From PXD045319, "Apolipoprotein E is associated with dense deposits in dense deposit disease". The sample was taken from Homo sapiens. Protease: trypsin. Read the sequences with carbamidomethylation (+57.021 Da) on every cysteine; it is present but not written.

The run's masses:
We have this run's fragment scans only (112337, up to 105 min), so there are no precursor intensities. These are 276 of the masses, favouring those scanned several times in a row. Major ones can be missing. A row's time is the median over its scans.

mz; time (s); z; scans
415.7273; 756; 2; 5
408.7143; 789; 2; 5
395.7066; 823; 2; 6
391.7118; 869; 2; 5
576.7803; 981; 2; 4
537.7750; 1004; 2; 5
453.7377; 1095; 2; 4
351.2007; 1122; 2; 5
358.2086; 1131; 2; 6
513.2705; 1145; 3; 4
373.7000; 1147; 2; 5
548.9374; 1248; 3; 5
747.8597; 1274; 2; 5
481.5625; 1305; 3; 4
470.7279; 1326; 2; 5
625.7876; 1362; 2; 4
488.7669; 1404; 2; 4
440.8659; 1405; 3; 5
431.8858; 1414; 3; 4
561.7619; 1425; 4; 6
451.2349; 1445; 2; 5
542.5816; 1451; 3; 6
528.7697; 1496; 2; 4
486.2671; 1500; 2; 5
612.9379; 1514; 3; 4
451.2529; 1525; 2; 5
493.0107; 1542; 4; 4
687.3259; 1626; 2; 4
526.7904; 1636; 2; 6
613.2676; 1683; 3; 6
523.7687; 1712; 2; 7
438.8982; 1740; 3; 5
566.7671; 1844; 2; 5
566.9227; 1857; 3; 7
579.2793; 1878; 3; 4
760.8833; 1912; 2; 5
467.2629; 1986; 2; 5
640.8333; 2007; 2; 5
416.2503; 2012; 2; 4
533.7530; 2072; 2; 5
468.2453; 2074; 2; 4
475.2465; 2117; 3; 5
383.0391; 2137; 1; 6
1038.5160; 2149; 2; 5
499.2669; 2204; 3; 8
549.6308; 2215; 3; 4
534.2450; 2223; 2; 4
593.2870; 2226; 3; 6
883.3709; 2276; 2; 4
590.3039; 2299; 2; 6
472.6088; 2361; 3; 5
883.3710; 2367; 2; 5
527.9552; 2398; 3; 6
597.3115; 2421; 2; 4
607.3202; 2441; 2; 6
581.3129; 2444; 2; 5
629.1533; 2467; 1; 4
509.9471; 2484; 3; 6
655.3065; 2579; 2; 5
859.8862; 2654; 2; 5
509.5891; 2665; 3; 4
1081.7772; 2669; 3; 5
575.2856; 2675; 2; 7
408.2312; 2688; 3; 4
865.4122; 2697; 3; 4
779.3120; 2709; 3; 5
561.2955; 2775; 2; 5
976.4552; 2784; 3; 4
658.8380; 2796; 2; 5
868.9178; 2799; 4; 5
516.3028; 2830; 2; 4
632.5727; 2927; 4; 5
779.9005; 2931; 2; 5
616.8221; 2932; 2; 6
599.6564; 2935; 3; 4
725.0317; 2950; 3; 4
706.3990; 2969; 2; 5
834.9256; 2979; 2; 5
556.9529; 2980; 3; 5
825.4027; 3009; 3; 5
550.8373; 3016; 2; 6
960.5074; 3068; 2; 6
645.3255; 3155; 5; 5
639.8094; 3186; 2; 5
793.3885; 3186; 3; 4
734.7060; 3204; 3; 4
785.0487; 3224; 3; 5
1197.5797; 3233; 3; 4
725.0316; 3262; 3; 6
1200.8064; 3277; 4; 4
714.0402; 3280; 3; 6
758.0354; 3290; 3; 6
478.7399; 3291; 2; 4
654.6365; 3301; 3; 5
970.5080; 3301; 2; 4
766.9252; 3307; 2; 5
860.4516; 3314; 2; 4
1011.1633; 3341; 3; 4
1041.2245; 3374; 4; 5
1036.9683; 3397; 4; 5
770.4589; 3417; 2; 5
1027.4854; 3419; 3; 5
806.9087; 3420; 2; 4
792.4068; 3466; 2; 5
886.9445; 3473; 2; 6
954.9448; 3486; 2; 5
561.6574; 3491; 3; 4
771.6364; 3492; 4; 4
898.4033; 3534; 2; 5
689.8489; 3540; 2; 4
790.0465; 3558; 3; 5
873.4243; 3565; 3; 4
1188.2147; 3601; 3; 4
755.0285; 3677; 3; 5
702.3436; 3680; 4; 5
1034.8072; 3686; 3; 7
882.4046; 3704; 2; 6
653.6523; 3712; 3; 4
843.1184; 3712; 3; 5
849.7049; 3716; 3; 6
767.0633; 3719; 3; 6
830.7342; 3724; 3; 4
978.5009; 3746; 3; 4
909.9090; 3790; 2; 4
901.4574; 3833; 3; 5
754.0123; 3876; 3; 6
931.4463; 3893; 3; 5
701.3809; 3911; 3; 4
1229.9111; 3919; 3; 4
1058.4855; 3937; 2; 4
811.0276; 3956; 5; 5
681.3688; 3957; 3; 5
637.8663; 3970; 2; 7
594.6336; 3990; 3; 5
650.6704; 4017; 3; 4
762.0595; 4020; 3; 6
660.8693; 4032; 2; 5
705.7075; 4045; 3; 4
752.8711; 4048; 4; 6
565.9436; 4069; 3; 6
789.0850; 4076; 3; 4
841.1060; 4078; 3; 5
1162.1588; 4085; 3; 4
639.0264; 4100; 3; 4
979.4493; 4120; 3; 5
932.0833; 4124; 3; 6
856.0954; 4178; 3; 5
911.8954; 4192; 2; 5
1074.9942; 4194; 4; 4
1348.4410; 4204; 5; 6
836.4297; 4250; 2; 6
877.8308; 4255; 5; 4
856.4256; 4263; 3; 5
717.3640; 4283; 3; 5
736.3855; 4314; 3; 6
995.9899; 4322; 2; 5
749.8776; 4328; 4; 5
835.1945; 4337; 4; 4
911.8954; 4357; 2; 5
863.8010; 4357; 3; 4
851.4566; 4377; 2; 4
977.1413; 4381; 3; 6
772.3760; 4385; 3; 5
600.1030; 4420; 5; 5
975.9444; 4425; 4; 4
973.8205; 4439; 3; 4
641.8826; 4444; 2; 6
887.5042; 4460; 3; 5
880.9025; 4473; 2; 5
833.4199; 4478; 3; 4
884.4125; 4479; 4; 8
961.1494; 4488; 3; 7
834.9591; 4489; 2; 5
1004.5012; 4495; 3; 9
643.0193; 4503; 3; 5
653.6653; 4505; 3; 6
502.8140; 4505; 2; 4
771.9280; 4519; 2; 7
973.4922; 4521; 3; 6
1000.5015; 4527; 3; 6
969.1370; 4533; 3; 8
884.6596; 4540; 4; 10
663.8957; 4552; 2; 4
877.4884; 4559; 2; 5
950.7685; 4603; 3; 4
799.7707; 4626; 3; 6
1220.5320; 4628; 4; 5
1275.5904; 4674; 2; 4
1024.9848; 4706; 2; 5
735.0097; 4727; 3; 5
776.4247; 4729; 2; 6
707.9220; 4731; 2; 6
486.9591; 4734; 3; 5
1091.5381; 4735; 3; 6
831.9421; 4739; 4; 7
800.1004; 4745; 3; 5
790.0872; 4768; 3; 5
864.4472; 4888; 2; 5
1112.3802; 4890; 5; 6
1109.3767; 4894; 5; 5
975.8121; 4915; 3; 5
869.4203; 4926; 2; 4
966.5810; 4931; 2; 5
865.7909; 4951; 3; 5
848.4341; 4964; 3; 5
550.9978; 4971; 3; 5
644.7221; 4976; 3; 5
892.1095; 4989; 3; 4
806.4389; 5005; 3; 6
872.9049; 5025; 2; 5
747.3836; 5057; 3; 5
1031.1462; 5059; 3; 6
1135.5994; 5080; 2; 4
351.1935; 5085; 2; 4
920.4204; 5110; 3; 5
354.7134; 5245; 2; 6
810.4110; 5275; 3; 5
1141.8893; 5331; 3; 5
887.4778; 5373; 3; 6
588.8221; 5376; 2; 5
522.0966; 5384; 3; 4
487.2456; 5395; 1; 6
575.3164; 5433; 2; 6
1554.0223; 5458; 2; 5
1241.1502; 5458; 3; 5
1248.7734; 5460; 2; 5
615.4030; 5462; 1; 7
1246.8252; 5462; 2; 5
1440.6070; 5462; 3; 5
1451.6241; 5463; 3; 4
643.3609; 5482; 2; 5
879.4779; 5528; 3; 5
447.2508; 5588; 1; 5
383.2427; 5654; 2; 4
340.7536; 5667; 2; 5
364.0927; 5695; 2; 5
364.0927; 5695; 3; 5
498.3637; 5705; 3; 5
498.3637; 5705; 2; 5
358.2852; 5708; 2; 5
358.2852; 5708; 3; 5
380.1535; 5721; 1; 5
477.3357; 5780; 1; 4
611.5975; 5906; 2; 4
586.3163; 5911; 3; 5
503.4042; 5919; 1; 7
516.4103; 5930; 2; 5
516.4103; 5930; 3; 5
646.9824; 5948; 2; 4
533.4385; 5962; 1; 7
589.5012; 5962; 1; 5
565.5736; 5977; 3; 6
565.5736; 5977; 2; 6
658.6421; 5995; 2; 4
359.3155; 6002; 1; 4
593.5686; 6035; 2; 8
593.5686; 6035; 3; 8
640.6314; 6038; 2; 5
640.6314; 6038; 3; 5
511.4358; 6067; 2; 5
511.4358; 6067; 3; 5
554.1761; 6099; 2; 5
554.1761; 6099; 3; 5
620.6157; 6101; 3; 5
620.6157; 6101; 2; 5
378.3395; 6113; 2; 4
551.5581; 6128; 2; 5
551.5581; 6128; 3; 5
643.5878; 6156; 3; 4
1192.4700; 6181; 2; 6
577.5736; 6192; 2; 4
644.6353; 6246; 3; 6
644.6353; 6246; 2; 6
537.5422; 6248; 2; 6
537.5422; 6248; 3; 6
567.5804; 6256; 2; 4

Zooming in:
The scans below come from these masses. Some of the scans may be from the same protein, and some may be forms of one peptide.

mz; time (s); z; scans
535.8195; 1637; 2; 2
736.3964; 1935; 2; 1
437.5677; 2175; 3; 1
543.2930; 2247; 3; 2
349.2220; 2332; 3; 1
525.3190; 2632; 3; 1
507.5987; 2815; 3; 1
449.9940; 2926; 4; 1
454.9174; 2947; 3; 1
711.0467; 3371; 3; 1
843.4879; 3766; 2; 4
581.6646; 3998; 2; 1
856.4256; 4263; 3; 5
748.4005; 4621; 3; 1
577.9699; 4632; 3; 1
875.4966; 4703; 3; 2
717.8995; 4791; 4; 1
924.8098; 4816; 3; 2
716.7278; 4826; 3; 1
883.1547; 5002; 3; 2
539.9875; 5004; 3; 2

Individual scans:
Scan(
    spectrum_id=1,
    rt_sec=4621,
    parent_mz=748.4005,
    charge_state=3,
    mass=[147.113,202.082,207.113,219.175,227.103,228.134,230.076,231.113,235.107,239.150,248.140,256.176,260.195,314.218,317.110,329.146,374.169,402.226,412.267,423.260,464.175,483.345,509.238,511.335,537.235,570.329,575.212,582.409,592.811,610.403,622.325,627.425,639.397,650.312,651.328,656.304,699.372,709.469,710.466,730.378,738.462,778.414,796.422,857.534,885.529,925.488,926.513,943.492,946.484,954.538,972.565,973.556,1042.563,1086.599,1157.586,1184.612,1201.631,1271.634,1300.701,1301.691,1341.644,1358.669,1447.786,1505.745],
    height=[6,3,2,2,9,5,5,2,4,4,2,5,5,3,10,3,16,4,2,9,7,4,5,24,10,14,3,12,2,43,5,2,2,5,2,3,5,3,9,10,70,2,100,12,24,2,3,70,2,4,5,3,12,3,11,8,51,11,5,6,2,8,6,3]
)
Potential peptides:
  VRVGVVQFSNDVFPEFYLK [very high]
Source protein: Collagen alpha-3(VI) chain (COL6A3, P12111)
Identified fragments: 147.113 [y1], 202.082 [SN internal], 207.113 [FS-CO internal], 227.103 [PE internal], 228.134 [VQ internal], 230.076 [ND internal], 235.107 [FS internal], 239.150 [b2-NH3], 256.176 [b2], 260.195 [y2], 317.110 [SND internal], 329.146 [NDV internal], 374.169 [FPE internal], 412.267 [b4], 423.260 [y3], 464.175 [FSND internal], 511.335 [b5], 537.235 [PEFY internal], 570.329 [y4], 582.409 [a6], 592.811 [b11-NH3++], 610.403 [b6], 699.372 [y5], 710.466 [a7], 738.462 [b7], 778.414 [y6-H2O], 796.422 [y6], 857.534 [a8], 885.529 [b8], 925.488 [y7-H2O], 943.492 [y7], 972.565 [b9], 1042.563 [y8], 1086.599 [b10], 1157.586 [y9], 1184.612 [b11-NH3], 1201.631 [b11], 1271.634 [y10], 1300.701 [b12], 1341.644 [y11-NH3], 1358.669 [y11], 1505.745 [y12]

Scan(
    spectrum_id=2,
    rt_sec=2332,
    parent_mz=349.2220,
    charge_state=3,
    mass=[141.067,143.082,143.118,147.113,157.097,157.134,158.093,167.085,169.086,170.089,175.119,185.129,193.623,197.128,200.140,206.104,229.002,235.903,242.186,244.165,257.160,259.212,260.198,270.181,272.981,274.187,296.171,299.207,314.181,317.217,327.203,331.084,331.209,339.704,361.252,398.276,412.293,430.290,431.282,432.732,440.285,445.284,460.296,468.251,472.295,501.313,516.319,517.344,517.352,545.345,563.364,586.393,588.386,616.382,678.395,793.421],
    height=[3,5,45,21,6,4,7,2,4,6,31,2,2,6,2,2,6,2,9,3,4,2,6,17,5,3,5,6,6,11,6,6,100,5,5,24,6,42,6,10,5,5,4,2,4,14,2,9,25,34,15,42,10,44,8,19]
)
Potential peptides:
  GVK[+14.0157]VFAVGVR [high]
Source protein: Collagen alpha-3(VI) chain (COL6A3, P12111)
Identified fragments: 157.097 [b2], 158.093 [y1-NH3], 175.119 [y1], 242.186 [VK[+14.0157] internal], 257.160 [y2-NH3], 274.187 [y2], 299.207 [b3], 314.181 [y3-NH3], 327.203 [AVGV internal], 331.209 [y3], 398.276 [b4], 445.284 [y8++], 501.313 [y5], 517.352 [a5], 545.345 [b5], 588.386 [a6], 616.382 [b6]

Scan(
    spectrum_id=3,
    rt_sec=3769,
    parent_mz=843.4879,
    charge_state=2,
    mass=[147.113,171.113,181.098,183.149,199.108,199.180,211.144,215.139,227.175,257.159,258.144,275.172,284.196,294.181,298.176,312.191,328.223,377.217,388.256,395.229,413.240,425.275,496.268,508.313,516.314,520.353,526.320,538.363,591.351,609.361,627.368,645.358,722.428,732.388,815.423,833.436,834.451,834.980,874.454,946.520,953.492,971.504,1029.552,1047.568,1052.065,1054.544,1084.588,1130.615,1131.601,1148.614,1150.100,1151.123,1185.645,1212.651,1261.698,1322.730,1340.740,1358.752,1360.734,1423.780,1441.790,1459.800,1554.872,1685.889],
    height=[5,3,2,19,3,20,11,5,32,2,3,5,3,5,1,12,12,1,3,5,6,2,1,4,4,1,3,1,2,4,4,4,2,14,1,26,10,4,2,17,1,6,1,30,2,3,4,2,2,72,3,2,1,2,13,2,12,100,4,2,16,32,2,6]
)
Potential peptides:
  LLTPITTLTSEQIQK [very high]
Source protein: Collagen alpha-3(VI) chain (COL6A3, P12111)
Identified fragments: 147.113 [y1], 171.113 [TP-CO internal], 181.098 [TP-H2O internal], 183.149 [PI-CO internal], 199.108 [TP internal], 199.180 [a2], 211.144 [PI internal], 215.139 [LT internal], 227.175 [b2], 257.159 [y2-H2O], 258.144 [y2-NH3], 275.172 [y2], 294.181 [LTP-H2O internal], 312.191 [LTP internal], 328.223 [b3], 388.256 [y3], 413.240 [TPIT internal], 425.275 [b4], 516.314 [y4], 520.353 [b5-H2O], 526.320 [PITTL internal], 538.363 [b5], 627.368 [PITTLT internal], 645.358 [y5], 732.388 [y6], 815.423 [y7-H2O], 833.436 [y7], 834.980 [p-NH3++], 946.520 [y8], 1029.552 [y9-H2O], 1047.568 [y9], 1130.615 [y10-H2O], 1148.614 [y10], 1261.698 [y11], 1340.740 [y12-H2O], 1358.752 [y12], 1441.790 [y13-H2O], 1459.800 [y13], 1554.872 [y14-H2O]

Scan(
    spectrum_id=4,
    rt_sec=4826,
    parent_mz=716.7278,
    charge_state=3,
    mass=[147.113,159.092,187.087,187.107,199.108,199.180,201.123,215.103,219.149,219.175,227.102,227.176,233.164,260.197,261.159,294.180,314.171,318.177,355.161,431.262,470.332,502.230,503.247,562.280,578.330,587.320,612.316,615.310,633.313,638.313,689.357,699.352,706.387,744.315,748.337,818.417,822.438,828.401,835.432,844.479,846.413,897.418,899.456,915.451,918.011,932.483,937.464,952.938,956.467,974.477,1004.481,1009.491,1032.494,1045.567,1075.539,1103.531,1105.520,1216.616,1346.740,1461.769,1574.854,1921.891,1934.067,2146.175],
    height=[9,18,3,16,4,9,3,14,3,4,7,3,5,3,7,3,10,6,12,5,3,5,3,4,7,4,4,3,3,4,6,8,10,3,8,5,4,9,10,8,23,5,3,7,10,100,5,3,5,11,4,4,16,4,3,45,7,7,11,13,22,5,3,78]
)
Potential peptides:
  DVVFLLDGSEGVRSGFPLLK [very high]
Source protein: Collagen alpha-3(VI) chain (COL6A3, P12111)
Identified fragments: 147.113 [y1], 187.107 [a2], 215.103 [b2], 260.197 [y2], 314.171 [b3], 470.332 [y4], 844.479 [y16++], 918.011 [y17++], 1075.539 [b10], 1346.740 [y13], 1461.769 [y14], 1574.854 [y15], 1934.067 [y18]
Probably mixed in: FLVHDSFWALPEQFLGNK [z=3] - 261.159 [b2], 318.177 [y3], 431.262 [y4], 578.330 [y5], 612.316 [b5], 706.387 [y6], 835.432 [y7], 846.413 [b7], 932.483 [y8], 1032.494 [b8], 1045.567 [y9], 1103.531 [b9], 1216.616 [b10]

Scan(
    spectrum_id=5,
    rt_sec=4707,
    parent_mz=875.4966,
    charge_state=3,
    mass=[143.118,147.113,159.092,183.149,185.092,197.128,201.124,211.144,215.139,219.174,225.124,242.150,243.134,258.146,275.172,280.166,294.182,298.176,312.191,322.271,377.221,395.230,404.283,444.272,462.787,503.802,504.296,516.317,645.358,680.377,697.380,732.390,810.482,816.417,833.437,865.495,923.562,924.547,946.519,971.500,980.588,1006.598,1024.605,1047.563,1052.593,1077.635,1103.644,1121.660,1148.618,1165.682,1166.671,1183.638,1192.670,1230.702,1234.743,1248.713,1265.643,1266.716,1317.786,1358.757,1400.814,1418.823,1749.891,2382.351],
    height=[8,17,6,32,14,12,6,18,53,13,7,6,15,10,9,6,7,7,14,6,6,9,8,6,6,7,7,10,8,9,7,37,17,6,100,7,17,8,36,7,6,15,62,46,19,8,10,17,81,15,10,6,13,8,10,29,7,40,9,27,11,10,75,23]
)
Compared with scan 3, the neutral mass is about 938.51 Da heavier. Recurring here: that scan's y4, y5, y6, y7, y8, y9, y10 and y12. Moved by the same mass: scan 3's b2 to 1165.682 (b10 here).
Potential peptides:
  ELPSLEQK[+14.0157]LLTPITTLTSEQIQK [moderate]
  ELPSLE[+14.0157]QKLLTPITTLTSEQIQK [very low]
These differ only in where the modification sits.
Source protein: Collagen alpha-3(VI) chain (COL6A3, P12111), if the peptide is right
Identified fragments, taking the likeliest candidate: 147.113 [y1], 183.149 [LP-CO internal], 185.092 [PS internal], 201.124 [SL internal], 211.144 [LP internal], 215.139 [a2], 225.124 [b2-H2O], 242.150 [QI internal], 243.134 [b2], 258.146 [y2-NH3], 275.172 [y2], 280.166 [LPS-H2O internal], 298.176 [LPS internal], 312.191 [a3], 516.317 [y4], 645.358 [y5], 732.390 [y6], 816.417 [y7-NH3], 833.437 [y7], 946.519 [y8], 1024.605 [a9], 1047.563 [y9], 1052.593 [b9], 1148.618 [y10], 1165.682 [b10], 1248.713 [b11-H2O], 1358.757 [y12], 2382.351 [y21]

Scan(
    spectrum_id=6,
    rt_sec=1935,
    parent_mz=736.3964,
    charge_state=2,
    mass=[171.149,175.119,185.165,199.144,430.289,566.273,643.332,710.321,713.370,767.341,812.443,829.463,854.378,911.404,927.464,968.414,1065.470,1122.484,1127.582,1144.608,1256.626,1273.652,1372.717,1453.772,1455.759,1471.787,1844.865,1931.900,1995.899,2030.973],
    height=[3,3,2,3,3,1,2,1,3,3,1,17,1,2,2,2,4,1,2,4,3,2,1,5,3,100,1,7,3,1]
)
Potential peptides:
  VVESLDVGQDRVR [very high]
Source protein: Collagen alpha-3(VI) chain (COL6A3, P12111)
Identified fragments: 171.149 [a2], 175.119 [y1], 199.144 [b2], 430.289 [y3], 643.332 [b6], 713.370 [y6-NH3], 812.443 [y7-NH3], 829.463 [y7], 1127.582 [y10-NH3], 1144.608 [y10], 1256.626 [y11-NH3], 1273.652 [y11], 1372.717 [y12], 1471.787 [p]

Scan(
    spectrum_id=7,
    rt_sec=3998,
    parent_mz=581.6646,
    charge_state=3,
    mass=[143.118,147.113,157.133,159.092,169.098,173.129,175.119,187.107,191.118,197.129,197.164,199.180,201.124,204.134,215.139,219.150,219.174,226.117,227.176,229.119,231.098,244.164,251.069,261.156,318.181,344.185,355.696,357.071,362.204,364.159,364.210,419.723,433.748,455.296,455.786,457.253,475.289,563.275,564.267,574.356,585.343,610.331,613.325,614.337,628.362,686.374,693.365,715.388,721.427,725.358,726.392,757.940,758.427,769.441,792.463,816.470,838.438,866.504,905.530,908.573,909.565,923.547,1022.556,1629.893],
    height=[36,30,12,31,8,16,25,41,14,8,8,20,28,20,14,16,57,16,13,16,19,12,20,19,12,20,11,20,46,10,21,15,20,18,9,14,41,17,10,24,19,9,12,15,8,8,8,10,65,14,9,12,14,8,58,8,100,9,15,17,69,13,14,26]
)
Potential peptides:
  LDQ[+0.9840]RVPQIAFVITGGK [high]
Source protein: Collagen alpha-3(VI) chain (COL6A3, P12111)
Identified fragments: 147.113 [y1], 187.107 [y2-NH3], 197.129 [VP internal], 201.124 [a2], 204.134 [y2], 215.139 [IT internal], 226.117 [PQ internal], 229.119 [b2], 261.156 [y3], 318.181 [AFV internal], 355.696 [b6++], 362.204 [y4], 419.723 [b7++], 475.289 [y5], 574.356 [y6], 613.325 [b5], 693.365 [b6-NH3], 721.427 [y7], 757.940 [y14++], 792.463 [y8], 838.438 [b7], 1022.556 [b9], 1629.893 [y15]

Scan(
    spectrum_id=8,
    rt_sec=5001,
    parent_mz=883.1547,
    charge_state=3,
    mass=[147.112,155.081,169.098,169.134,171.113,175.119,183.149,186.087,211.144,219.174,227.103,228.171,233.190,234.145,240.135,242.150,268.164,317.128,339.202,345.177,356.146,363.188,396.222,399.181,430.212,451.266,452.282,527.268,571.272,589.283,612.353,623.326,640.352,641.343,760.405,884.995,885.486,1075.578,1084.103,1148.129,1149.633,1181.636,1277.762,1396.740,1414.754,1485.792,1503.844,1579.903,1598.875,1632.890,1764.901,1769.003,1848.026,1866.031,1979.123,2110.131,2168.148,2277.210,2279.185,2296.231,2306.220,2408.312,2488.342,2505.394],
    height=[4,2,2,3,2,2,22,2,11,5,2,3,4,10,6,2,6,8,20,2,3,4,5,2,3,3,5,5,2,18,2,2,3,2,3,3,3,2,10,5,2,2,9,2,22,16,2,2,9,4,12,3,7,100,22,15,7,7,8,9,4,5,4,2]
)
Potential peptides:
  AAPLQGMLPGLLAPLRTLSGTPEESK [very high]
Source protein: a variant or close relative of Collagen alpha-3(VI) chain (COL6A3, P12111)
Identified fragments: 147.112 [y1], 155.081 [PG internal], 169.098 [AP internal], 171.113 [GL internal], 183.149 [PL-CO internal], 186.087 [QG internal], 211.144 [PL internal], 227.103 [PE internal], 234.145 [y2], 240.135 [b3], 242.150 [LQ internal], 268.164 [LPG internal], 317.128 [QGM internal], 339.202 [PLQ internal], 345.177 [y3-H2O], 356.146 [PEE internal], 363.188 [y3], 396.222 [PLQG internal], 430.212 [LQGM internal], 527.268 [PLQGM internal], 571.272 [y5-H2O], 589.283 [y5], 640.352 [PLQGML internal], 884.995 [y17++], 1075.578 [y21-NH3++], 1084.103 [y21++], 1148.129 [y22++], 1396.740 [y13-H2O], 1414.754 [y13], 1485.792 [y14], 1598.875 [y15], 1848.026 [y18-H2O], 1866.031 [y18], 1979.123 [y19], 2277.210 [y22-H2O], 2408.312 [y23], 2488.342 [y24-NH3], 2505.394 [y24]

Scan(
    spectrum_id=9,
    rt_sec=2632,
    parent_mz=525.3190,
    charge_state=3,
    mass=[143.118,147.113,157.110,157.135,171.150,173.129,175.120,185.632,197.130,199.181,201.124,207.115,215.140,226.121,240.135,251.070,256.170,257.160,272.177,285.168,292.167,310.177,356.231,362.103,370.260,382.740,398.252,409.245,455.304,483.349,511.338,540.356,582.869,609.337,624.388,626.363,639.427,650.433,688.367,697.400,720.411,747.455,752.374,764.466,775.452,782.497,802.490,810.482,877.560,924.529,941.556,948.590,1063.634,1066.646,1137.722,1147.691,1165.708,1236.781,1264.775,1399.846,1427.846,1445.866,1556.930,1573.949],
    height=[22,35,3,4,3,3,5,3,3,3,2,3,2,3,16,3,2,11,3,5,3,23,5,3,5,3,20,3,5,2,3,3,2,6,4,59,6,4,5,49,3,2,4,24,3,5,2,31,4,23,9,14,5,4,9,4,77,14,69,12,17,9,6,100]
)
Potential peptides:
  RQIIDAINK[+14.0157]VVYK [high]
Source protein: Collagen alpha-3(VI) chain (COL6A3, P12111)
Identified fragments: 147.113 [y1], 256.170 [b4++], 257.160 [NK[+14.0157] internal], 285.168 [b2], 292.167 [y2-H2O], 310.177 [y2], 356.231 [NK[+14.0157]V internal], 370.260 [a3], 382.740 [y6++], 398.252 [b3], 409.245 [y3], 511.338 [b4], 609.337 [b5-NH3], 624.388 [b11-NH3++], 626.363 [b5], 650.433 [y5], 697.400 [b6], 764.466 [y6], 810.482 [b7], 877.560 [y7], 924.529 [b8], 948.590 [y8], 1066.646 [b9], 1147.691 [b10-H2O], 1165.708 [b10], 1236.781 [a11], 1264.775 [b11], 1399.846 [y12-H2O], 1427.846 [b12], 1573.949 [p]

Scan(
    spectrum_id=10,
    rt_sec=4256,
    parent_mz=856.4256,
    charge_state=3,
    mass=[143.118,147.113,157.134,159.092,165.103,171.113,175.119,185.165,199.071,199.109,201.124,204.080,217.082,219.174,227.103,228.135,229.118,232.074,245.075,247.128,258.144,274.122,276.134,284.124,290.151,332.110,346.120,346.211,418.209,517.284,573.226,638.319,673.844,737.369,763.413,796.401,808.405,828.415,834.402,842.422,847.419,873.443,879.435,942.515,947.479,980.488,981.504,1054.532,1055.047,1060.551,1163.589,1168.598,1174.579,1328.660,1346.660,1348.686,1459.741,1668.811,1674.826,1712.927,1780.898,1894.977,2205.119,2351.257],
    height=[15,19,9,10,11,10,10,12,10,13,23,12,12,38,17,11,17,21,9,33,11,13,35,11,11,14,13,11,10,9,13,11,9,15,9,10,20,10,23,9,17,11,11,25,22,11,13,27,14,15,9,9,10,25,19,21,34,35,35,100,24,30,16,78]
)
Potential peptides:
  ACNLDVILGFDGSRDQN[+0.9840]VFVAQK [very low]
  AAFQPEANPSHLTLNTALVESEDL [very low]
  ACNLDVILGFDGSRDQ[+0.9840]NVFVAQK [very low]
Source protein: Collagen alpha-3(VI) chain (COL6A3, P12111), if the peptide is right
Identified fragments, taking the likeliest candidate: 147.113 [y1], 204.080 [a2], 232.074 [b2], 258.144 [y2-NH3], 346.120 [b3], 346.211 [y3], 638.319 [y11-NH3++], 1055.047 [y19++], 1168.598 [y21++], 1668.811 [y15], 1894.977 [y17], 2205.119 [y20-NH3]

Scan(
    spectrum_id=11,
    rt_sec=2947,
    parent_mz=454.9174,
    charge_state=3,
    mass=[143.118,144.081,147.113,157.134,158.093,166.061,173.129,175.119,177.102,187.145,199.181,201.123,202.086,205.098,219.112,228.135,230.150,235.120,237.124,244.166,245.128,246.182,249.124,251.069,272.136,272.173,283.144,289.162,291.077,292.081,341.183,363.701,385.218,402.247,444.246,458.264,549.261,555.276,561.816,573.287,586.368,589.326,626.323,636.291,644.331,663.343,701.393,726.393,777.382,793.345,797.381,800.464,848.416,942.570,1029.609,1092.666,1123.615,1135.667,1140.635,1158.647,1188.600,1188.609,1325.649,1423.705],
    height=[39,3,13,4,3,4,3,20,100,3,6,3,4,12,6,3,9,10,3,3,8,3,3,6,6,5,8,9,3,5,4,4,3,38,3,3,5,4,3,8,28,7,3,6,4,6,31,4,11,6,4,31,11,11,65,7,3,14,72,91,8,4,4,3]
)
Potential peptides:
  GFESK[+14.0157]VDAILNR [high]
Source protein: Collagen alpha-3(VI) chain (COL6A3, P12111)
Identified fragments: 158.093 [y1-NH3], 175.119 [y1], 177.102 [a2], 205.098 [b2], 228.135 [LN internal], 230.150 [SK[+14.0157] internal], 272.136 [y2-NH3], 289.162 [y2], 385.218 [y3-NH3], 402.247 [y3], 444.246 [SK[+14.0157]VD internal], 458.264 [ESK[+14.0157]V internal], 586.368 [y5], 701.393 [y6], 777.382 [b7], 800.464 [y7], 848.416 [b8], 942.570 [y8], 1029.609 [y9], 1140.635 [y10-H2O], 1158.647 [y10]

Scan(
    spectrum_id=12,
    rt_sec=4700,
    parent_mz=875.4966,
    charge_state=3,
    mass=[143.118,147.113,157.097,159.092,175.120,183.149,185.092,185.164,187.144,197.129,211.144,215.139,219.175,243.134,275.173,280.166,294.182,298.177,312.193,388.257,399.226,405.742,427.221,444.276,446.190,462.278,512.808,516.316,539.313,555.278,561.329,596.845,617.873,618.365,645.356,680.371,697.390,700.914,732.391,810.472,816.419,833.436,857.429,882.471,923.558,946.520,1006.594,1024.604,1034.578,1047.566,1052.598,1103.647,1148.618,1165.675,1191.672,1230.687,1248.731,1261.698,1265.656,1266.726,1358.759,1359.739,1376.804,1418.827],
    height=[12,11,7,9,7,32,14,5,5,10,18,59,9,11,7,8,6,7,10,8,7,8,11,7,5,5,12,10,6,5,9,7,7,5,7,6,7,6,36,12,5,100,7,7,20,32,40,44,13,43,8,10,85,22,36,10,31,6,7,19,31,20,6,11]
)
Compared with scan 3, this peptide measures about 938.51 Da heavier. The peaks in common include scan 3's y5, y6, y7, y8, y9, y10, y11 and y12. Shifted by that mass: that scan's b2 to 1165.675 (b10 here), b3 to 1266.726 (b11 here).
Potential peptides:
  ELPSLEQK[+14.0157]LLTPITTLTSEQIQK [moderate]
  ELPSLE[+14.0157]QKLLTPITTLTSEQIQK [very low]
These differ only in where the modification sits.
Source protein: Collagen alpha-3(VI) chain (COL6A3, P12111)
Identified fragments, taking the likeliest candidate: 147.113 [y1], 157.097 [PS-CO internal], 183.149 [LP-CO internal], 185.092 [PS internal], 211.144 [LP internal], 215.139 [a2], 243.134 [b2], 275.173 [y2], 280.166 [LPS-H2O internal], 298.177 [LPS internal], 312.193 [a3], 388.257 [y3], 399.226 [a4], 427.221 [b4], 446.190 [TSEQ internal], 516.316 [y4], 555.278 [PSLEQ internal], 645.356 [y5], 697.390 [PSLEQK[+14.0157] internal], 732.391 [y6], 816.419 [y7-NH3], 833.436 [y7], 946.520 [y8], 1024.604 [a9], 1034.578 [b9-H2O], 1047.566 [y9], 1052.598 [b9], 1148.618 [y10], 1165.675 [b10], 1191.672 [y21++], 1230.687 [b22-H2O++], 1248.731 [b11-H2O], 1261.698 [y11], 1266.726 [b11], 1358.759 [y12]

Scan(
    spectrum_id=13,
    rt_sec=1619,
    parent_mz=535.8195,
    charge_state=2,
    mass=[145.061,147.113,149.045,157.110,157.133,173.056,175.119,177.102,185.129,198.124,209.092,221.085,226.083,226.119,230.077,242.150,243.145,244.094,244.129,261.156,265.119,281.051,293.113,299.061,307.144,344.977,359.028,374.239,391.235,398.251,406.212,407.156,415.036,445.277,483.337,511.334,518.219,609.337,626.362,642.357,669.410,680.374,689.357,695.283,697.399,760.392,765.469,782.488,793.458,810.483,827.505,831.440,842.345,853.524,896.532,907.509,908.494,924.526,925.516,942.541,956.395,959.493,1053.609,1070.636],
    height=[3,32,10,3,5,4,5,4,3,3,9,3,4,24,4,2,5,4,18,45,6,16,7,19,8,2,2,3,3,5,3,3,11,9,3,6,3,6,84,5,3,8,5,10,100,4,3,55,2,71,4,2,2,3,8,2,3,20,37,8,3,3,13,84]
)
Compared with scan 9, the neutral mass is about 503.31 Da lighter. Recurring here: scan 9's b3, b4, b5, b6, b7, b8 and y1. Moved by the same mass: scan 9's y6 to 261.156 (y2 here), y7 to 374.239 (y3 here), y8 to 445.277 (y4 here).
Potential peptides:
  RQIIDAINK [very high]
Source protein: Collagen alpha-3(VI) chain (COL6A3, P12111)
Identified fragments: 147.113 [y1], 157.133 [AI-CO internal], 185.129 [AI internal], 242.150 [QI internal], 243.145 [y2-H2O], 244.129 [y2-NH3], 261.156 [y2], 374.239 [y3], 398.251 [b3], 445.277 [y4], 483.337 [a4], 511.334 [b4], 609.337 [b5-NH3], 626.362 [b5], 680.374 [b6-NH3], 697.399 [b6], 782.488 [a7], 793.458 [b7-NH3], 810.483 [b7], 896.532 [a8], 924.526 [b8], 1070.636 [p]
Probably mixed in: DGGFCEVCK [z=2] - 173.056 [b2], 230.077 [b3], 307.144 [y2], 406.212 [y3], 695.283 [y5], 956.395 [y8]

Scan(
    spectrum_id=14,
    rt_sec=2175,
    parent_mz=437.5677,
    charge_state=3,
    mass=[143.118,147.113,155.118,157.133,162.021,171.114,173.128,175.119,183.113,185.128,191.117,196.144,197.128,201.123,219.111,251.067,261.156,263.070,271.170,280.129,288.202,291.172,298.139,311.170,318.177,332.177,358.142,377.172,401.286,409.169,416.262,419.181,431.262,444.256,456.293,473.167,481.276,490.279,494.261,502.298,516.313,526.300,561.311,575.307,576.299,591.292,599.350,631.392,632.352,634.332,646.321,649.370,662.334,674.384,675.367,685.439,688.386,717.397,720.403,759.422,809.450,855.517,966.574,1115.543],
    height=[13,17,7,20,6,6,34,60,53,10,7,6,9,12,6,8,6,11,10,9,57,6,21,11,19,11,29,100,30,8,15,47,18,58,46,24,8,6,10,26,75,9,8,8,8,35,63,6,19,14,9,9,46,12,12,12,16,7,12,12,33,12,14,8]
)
Potential peptides:
  RSSIM[+15.9949]AFAIGNK [very high]
Source protein: Collagen alpha-3(VI) chain (COL6A3, P12111)
Identified fragments: 147.113 [y1], 261.156 [y2], 318.177 [y3], 416.262 [a4], 431.262 [y4], 444.256 [b4], 502.298 [y5], 591.292 [b5], 634.332 [a6], 649.370 [y6], 662.334 [b6], 720.403 [y7]

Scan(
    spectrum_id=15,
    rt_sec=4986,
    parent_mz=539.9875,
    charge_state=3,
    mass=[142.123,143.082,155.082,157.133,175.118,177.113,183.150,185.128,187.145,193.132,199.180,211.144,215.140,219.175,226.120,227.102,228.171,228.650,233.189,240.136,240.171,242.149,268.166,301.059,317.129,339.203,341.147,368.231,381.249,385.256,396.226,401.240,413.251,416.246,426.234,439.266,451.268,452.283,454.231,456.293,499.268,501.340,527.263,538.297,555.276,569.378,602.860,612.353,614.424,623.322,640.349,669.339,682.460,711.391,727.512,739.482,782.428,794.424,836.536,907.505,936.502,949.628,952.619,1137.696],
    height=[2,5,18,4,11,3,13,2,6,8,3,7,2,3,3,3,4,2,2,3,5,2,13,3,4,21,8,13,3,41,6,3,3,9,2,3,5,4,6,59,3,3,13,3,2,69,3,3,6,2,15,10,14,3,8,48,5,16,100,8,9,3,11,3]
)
Against scan 8, this peptide measures about 1029.50 Da lighter. The peaks in common include that scan's b3. Shifted by that mass: that scan's y13 to 385.256 (y3 here), y14 to 456.293 (y4 here), y15 to 569.378 (y5 here), y18 to 836.536 (y8 here), y19 to 949.628 (y9 here).
Potential peptides:
  AAPLQGMLPGLLAPLR [very high]
Source protein: Collagen alpha-3(VI) chain (COL6A3, P12111)
Identified fragments: 143.082 [b2], 155.082 [PG internal], 157.133 [LA-CO internal], 175.118 [y1], 183.150 [PL-CO internal], 185.128 [LA internal], 193.132 [y3++], 211.144 [PL internal], 228.650 [y4++], 240.136 [b3], 242.149 [LQ internal], 268.166 [LPG internal], 317.129 [QGM internal], 339.203 [PLQ internal], 368.231 [y3-NH3], 381.249 [LPGL internal], 385.256 [y3], 396.226 [PLQG internal], 439.266 [y4-NH3], 456.293 [y4], 527.263 [PLQGM internal], 538.297 [b6], 569.378 [y5], 640.349 [PLQGML internal], 669.339 [b7], 682.460 [y6], 739.482 [y7], 782.428 [b8], 836.536 [y8], 936.502 [b10], 949.628 [y9], 1137.696 [y11]

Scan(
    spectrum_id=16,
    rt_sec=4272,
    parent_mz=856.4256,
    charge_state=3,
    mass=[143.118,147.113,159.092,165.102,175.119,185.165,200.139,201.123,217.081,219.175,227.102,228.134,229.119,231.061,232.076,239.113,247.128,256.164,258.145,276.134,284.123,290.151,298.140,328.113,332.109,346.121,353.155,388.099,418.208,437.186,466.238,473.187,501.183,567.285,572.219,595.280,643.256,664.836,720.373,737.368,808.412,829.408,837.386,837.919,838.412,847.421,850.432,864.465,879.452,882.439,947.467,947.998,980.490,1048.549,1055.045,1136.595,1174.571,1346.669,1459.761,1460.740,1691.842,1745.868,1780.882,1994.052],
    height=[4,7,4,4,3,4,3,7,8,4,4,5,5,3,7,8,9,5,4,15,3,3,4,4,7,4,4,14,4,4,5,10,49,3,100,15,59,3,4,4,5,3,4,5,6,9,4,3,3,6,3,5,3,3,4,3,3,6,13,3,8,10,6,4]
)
Potential peptides:
  AAFQPEANPSHLTLNTALVESEDL [very low]
  ACNLDVILGFDGSRDQN[+0.9840]VFVAQK [very low]
  ACNLDVILGFDGSRDQNVFVAQ[+0.9840]K [very low]
  ACNLDVILGFDGSRDQ[+0.9840]NVFVAQK [very low]
Source protein: Palladin (PALLD, Q8WX93), if the peptide is right
Identified fragments, taking the likeliest candidate: 229.119 [y2-H2O], 247.128 [y2], 290.151 [b3], 418.208 [b4], 837.919 [b16-H2O++], 838.412 [b16-NH3++], 850.432 [p-H2O+++], 882.439 [b17++], 1346.669 [b13-H2O], 1459.761 [b14-H2O], 1460.740 [b14-NH3], 1745.868 [b17-H2O]

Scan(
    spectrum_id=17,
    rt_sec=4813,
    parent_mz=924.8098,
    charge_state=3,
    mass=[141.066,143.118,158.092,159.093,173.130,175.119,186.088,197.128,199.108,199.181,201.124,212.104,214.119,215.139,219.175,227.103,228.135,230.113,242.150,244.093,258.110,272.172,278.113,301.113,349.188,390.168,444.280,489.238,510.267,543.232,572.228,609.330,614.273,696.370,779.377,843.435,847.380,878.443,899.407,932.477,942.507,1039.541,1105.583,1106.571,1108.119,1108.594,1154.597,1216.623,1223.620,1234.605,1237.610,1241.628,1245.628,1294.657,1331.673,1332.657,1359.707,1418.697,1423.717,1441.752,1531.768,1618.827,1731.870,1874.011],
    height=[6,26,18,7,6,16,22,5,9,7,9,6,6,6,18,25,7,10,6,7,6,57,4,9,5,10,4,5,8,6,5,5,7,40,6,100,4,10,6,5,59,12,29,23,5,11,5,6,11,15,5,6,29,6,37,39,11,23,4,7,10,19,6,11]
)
Potential peptides:
  NADQEELVK[+14.0157]ISLSPEYVFSVSTFR [high]
Source protein: Collagen alpha-3(VI) chain (COL6A3, P12111)
Identified fragments: 158.092 [a2], 173.130 [IS-CO internal], 175.119 [y1], 186.088 [b2], 199.108 [PE-CO internal], 201.124 [IS internal], 227.103 [PE internal], 230.113 [QE-CO internal], 244.093 [DQ internal], 258.110 [QE internal], 301.113 [b3], 390.168 [PEY internal], 489.238 [PEYV internal], 510.267 [y4], 609.330 [y5], 696.370 [y6], 843.435 [y7], 899.407 [b8], 942.507 [y8], 1105.583 [y9], 1108.119 [y19++], 1154.597 [b10], 1216.623 [y10-H2O], 1223.620 [b11-H2O], 1234.605 [y10], 1241.628 [b11], 1331.673 [y11], 1418.697 [y12], 1423.717 [b13-H2O], 1441.752 [b13], 1531.768 [y13], 1618.827 [y14], 1731.870 [y15], 1874.011 [y16]

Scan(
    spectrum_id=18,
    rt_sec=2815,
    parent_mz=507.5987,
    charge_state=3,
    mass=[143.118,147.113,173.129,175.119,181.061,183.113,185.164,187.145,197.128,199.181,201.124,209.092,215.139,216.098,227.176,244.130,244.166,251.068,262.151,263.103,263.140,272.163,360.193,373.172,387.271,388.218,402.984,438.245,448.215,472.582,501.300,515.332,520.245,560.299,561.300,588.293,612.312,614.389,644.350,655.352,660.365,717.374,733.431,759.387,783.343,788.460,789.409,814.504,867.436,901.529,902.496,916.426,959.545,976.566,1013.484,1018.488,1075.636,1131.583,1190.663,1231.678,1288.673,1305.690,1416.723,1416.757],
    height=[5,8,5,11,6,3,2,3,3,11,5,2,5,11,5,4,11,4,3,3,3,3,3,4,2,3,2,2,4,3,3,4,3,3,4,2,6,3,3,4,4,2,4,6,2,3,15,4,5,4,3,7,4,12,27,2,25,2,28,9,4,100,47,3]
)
Potential peptides:
  SQDDVSRFAQVIR [very high]
Source protein: Collagen alpha-3(VI) chain (COL6A3, P12111)
Identified fragments: 175.119 [y1], 216.098 [b2], 387.271 [y3], 515.332 [y4], 644.350 [y11-H2O++], 717.374 [y12++], 733.431 [y6], 959.545 [y8-NH3], 976.566 [y8], 1075.636 [y9], 1190.663 [y10], 1288.673 [y11-NH3], 1305.690 [y11], 1416.723 [y12-NH3]
Probably mixed in: LLEVLSGER [z=2] - 227.176 [b2], 448.215 [y4], 561.300 [y5], 660.365 [y6], 789.409 [y7], 902.496 [y8]

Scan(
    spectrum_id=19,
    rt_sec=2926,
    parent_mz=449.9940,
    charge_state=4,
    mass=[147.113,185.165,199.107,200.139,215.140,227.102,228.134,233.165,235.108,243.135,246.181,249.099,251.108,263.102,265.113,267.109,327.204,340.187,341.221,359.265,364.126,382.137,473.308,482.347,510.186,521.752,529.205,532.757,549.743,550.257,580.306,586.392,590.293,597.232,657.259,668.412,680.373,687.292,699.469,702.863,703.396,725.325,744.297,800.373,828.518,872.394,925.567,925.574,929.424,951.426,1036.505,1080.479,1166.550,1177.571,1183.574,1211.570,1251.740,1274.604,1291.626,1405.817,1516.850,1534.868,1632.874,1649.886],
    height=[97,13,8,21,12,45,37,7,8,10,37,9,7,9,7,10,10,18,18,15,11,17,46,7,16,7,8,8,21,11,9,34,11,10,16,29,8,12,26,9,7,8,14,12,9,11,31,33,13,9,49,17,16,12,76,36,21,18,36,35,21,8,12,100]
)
Potential peptides:
  FDEHQSKPEILNLVK [very high]
Source protein: Collagen alpha-3(VI) chain (COL6A3, P12111)
Identified fragments: 147.113 [y1], 199.107 [PE-CO internal], 200.139 [LN-CO internal], 215.140 [EI-CO internal], 227.102 [PE internal], 228.134 [LN internal], 235.108 [a2], 243.135 [EI internal], 246.181 [y2], 249.099 [EH-H2O internal], 263.102 [b2], 267.109 [EH internal], 327.204 [NLV internal], 340.187 [PEI internal], 341.221 [ILN internal], 359.265 [y3], 364.126 [DEH-H2O internal], 382.137 [DEH internal], 473.308 [y4], 529.205 [b4], 549.743 [b9++], 586.392 [y5], 657.259 [b5], 699.469 [y6], 744.297 [b6], 828.518 [y7], 872.394 [b7], 925.574 [y8], 951.426 [b8-H2O], 1080.479 [b9-H2O], 1183.574 [a10], 1211.570 [b10], 1251.740 [y11-NH3], 1405.817 [y12], 1516.850 [y13-H2O], 1534.868 [y13], 1649.886 [y14]

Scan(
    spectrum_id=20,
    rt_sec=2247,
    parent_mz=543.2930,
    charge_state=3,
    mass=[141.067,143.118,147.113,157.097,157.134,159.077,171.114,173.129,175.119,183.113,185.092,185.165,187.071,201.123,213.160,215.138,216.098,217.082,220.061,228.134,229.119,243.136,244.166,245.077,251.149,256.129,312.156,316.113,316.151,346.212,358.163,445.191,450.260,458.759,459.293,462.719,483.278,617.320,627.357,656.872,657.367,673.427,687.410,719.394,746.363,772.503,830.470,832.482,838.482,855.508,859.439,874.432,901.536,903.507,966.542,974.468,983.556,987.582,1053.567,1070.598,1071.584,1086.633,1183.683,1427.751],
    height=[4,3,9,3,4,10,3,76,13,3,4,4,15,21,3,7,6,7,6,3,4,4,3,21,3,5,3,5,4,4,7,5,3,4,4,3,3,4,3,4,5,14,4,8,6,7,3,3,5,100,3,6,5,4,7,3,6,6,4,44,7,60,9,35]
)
Potential peptides:
  SLDEISQPAQELK[+14.0157]R [moderate]
  SLDEISQPAQE[+14.0157]LKR [very low]
These differ only in where the modification sits.
Source protein: Collagen alpha-3(VI) chain (COL6A3, P12111)
Identified fragments, taking the likeliest candidate: 173.129 [a2], 175.119 [y1], 183.113 [b2-H2O], 201.123 [b2], 215.138 [EI-CO internal], 216.098 [SQ internal], 217.082 [DE-CO internal], 229.119 [LD internal], 243.136 [EI internal], 245.077 [DE internal], 316.151 [b3], 358.163 [LDE internal], 445.191 [b4], 483.278 [y8-H2O++], 656.872 [y11++], 687.410 [y5], 838.482 [y7-NH3], 855.508 [y7], 966.542 [y8-NH3], 983.556 [y8], 1053.567 [y9-NH3], 1070.598 [y9], 1183.683 [y10], 1427.751 [y12]

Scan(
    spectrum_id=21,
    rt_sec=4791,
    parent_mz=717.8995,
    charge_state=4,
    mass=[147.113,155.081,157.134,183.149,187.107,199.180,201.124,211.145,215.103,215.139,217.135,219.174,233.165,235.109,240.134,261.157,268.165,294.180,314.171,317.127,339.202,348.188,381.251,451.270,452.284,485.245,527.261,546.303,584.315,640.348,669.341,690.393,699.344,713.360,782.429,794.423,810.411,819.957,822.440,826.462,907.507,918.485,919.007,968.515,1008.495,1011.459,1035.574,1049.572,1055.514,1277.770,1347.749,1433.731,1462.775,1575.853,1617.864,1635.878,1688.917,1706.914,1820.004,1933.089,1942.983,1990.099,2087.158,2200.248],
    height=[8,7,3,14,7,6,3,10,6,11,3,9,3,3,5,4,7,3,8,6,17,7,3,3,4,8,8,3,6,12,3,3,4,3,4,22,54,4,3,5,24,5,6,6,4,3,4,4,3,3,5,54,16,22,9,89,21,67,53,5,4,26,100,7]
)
Relative to scan 15, this peptide measures about 1250.63 Da heavier. The peaks in common include that scan's b3, b7 and b8. Moved by the same mass: that scan's y3 to 1635.878 (y15 here), y4 to 1706.914 (y16 here), y5 to 1820.004 (y17 here), y6 to 1933.089 (y18 here), y7 to 1990.099 (y19 here).
Potential peptides:
  AAPLQGMLPGLLAPLRTLSGTPEVHSNK [very high]
Source protein: Collagen alpha-3(VI) chain (COL6A3, P12111)
Identified fragments: 147.113 [y1], 155.081 [PG internal], 183.149 [PL-CO internal], 201.124 [LS internal], 211.145 [PL internal], 215.139 [TL internal], 240.134 [b3], 261.157 [y2], 268.165 [LPG internal], 317.127 [QGM internal], 339.202 [PLQ internal], 348.188 [y3], 381.251 [LPGL internal], 452.284 [PGLLA internal], 485.245 [y4], 527.261 [PLQGM internal], 584.315 [y5], 640.348 [PLQGML internal], 669.341 [b7], 713.360 [y6], 782.429 [b8], 810.411 [y7], 918.485 [b10-H2O], 1035.574 [y20-NH3++], 1049.572 [b11], 1055.514 [y10], 1617.864 [y15-H2O], 1635.878 [y15], 1688.917 [y16-H2O], 1706.914 [y16], 1820.004 [y17], 1933.089 [y18], 1990.099 [y19], 2087.158 [y20], 2200.248 [y21]

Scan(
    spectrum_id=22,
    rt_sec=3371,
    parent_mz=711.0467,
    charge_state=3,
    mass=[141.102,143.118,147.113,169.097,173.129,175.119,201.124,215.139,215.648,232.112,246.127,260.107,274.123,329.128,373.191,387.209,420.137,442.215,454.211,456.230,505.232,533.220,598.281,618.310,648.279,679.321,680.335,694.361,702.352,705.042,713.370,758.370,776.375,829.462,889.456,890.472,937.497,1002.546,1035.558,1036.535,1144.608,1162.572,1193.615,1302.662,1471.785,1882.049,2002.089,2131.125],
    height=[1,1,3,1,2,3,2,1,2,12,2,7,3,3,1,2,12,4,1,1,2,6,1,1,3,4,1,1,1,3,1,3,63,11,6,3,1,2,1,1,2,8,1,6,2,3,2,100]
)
Compared with scan 6, this peptide measures about 659.34 Da heavier. Recurring here: that scan's y1, y7 and y10. Shifted by that mass: scan 6's b6 to 1302.662 (b11 here).
Potential peptides:
  EFVQRVVESLDVGQDRVR [high]
Source protein: Collagen alpha-3(VI) chain (COL6A3, P12111)
Identified fragments: 175.119 [y1], 215.648 [y3++], 705.042 [p-H2O+++], 713.370 [y6-NH3], 829.462 [y7], 1144.608 [y10], 1302.662 [b11], 1471.785 [y13], 2002.089 [y17], 2131.125 [p]
Probably mixed in: CVCLLPPQCFK [z=2] - 147.113 [y1], 260.107 [b2], 420.137 [b3], 454.211 [y3], 533.220 [b4], 679.321 [y5], 776.375 [y6], 889.456 [y7], 1002.546 [y8], 1162.572 [y9]

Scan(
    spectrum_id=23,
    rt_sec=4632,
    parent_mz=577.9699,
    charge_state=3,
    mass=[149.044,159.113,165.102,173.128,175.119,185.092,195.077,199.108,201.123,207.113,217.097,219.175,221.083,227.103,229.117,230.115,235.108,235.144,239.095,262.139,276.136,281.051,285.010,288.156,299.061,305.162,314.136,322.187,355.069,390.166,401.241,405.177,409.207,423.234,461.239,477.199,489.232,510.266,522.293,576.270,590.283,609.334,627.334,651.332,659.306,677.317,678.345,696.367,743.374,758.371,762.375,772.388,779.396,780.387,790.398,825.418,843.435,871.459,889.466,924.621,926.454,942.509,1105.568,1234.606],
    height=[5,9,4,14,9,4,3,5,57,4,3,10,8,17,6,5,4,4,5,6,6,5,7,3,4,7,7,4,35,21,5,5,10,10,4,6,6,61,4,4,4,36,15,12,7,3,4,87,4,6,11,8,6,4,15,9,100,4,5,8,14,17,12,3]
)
Compared with scan 17, the neutral mass is about 1040.52 Da lighter. The peaks in common include that scan's y1, y4, y5, y6, y7, y8, y9 and y10. Moved by the same mass: scan 17's b13 to 401.241 (b4 here).
Potential peptides:
  ISLSPEYVFSVSTFR [very high]
Source protein: Collagen alpha-3(VI) chain (COL6A3, P12111)
Identified fragments: 173.128 [a2], 175.119 [y1], 185.092 [SP internal], 199.108 [PE-CO internal], 201.123 [b2], 207.113 [FS-CO internal], 217.097 [FS-H2O internal], 227.103 [PE internal], 235.108 [FS internal], 288.156 [SLS internal], 305.162 [y2-NH3], 314.136 [SPE internal], 322.187 [y2], 390.166 [PEY internal], 401.241 [b4], 423.234 [y3], 477.199 [SPEY internal], 489.232 [PEYV internal], 510.266 [y4], 609.334 [y5], 627.334 [b6], 696.367 [y6], 772.388 [b7-H2O], 790.398 [b7], 825.418 [y7-H2O], 843.435 [y7], 871.459 [b8-H2O], 889.466 [b8], 942.509 [y8], 1105.568 [y9], 1234.606 [y10]

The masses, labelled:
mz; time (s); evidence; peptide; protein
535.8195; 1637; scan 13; RQIIDAINK; COL6A3
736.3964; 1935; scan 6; VVESLDVGQDRVR; COL6A3
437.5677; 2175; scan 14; RSSIM[+15.9949]AFAIGNK; COL6A3
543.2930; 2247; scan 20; SLDEISQPAQELK[+14.0157]R (site uncertain); COL6A3
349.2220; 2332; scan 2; GVK[+14.0157]VFAVGVR; COL6A3
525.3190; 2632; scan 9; RQIIDAINK[+14.0157]VVYK; COL6A3
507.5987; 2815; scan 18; SQDDVSRFAQVIR; COL6A3
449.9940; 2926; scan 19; FDEHQSKPEILNLVK; COL6A3
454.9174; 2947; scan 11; GFESK[+14.0157]VDAILNR; COL6A3
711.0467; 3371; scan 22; EFVQRVVESLDVGQDRVR; COL6A3
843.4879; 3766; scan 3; LLTPITTLTSEQIQK; COL6A3
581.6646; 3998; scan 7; LDQ[+0.9840]RVPQIAFVITGGK; COL6A3
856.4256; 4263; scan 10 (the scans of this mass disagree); ACNLDVILGFDGSRDQN[+0.9840]VFVAQK (only a guess); COL6A3, if the peptide is right
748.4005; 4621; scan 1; VRVGVVQFSNDVFPEFYLK; COL6A3
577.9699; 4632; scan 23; ISLSPEYVFSVSTFR; COL6A3
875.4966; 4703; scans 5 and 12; ELPSLEQK[+14.0157]LLTPITTLTSEQIQK (site uncertain); COL6A3
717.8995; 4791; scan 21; AAPLQGMLPGLLAPLRTLSGTPEVHSNK; COL6A3
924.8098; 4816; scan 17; NADQEELVK[+14.0157]ISLSPEYVFSVSTFR; COL6A3
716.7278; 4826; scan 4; DVVFLLDGSEGVRSGFPLLK; COL6A3
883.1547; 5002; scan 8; AAPLQGMLPGLLAPLRTLSGTPEESK; a variant or close relative of COL6A3
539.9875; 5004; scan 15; AAPLQGMLPGLLAPLR; COL6A3

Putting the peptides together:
- Scans 1, 2, 3, 4, 6, 7, 8, 9, 11, 12, 13, 14, 15, 17, 18, 19, 20, 21, 22 and 23: 20 peptides of Collagen alpha-3(VI) chain (COL6A3, P12111) or of its close relatives. Scans 5 and 10 may belong here too.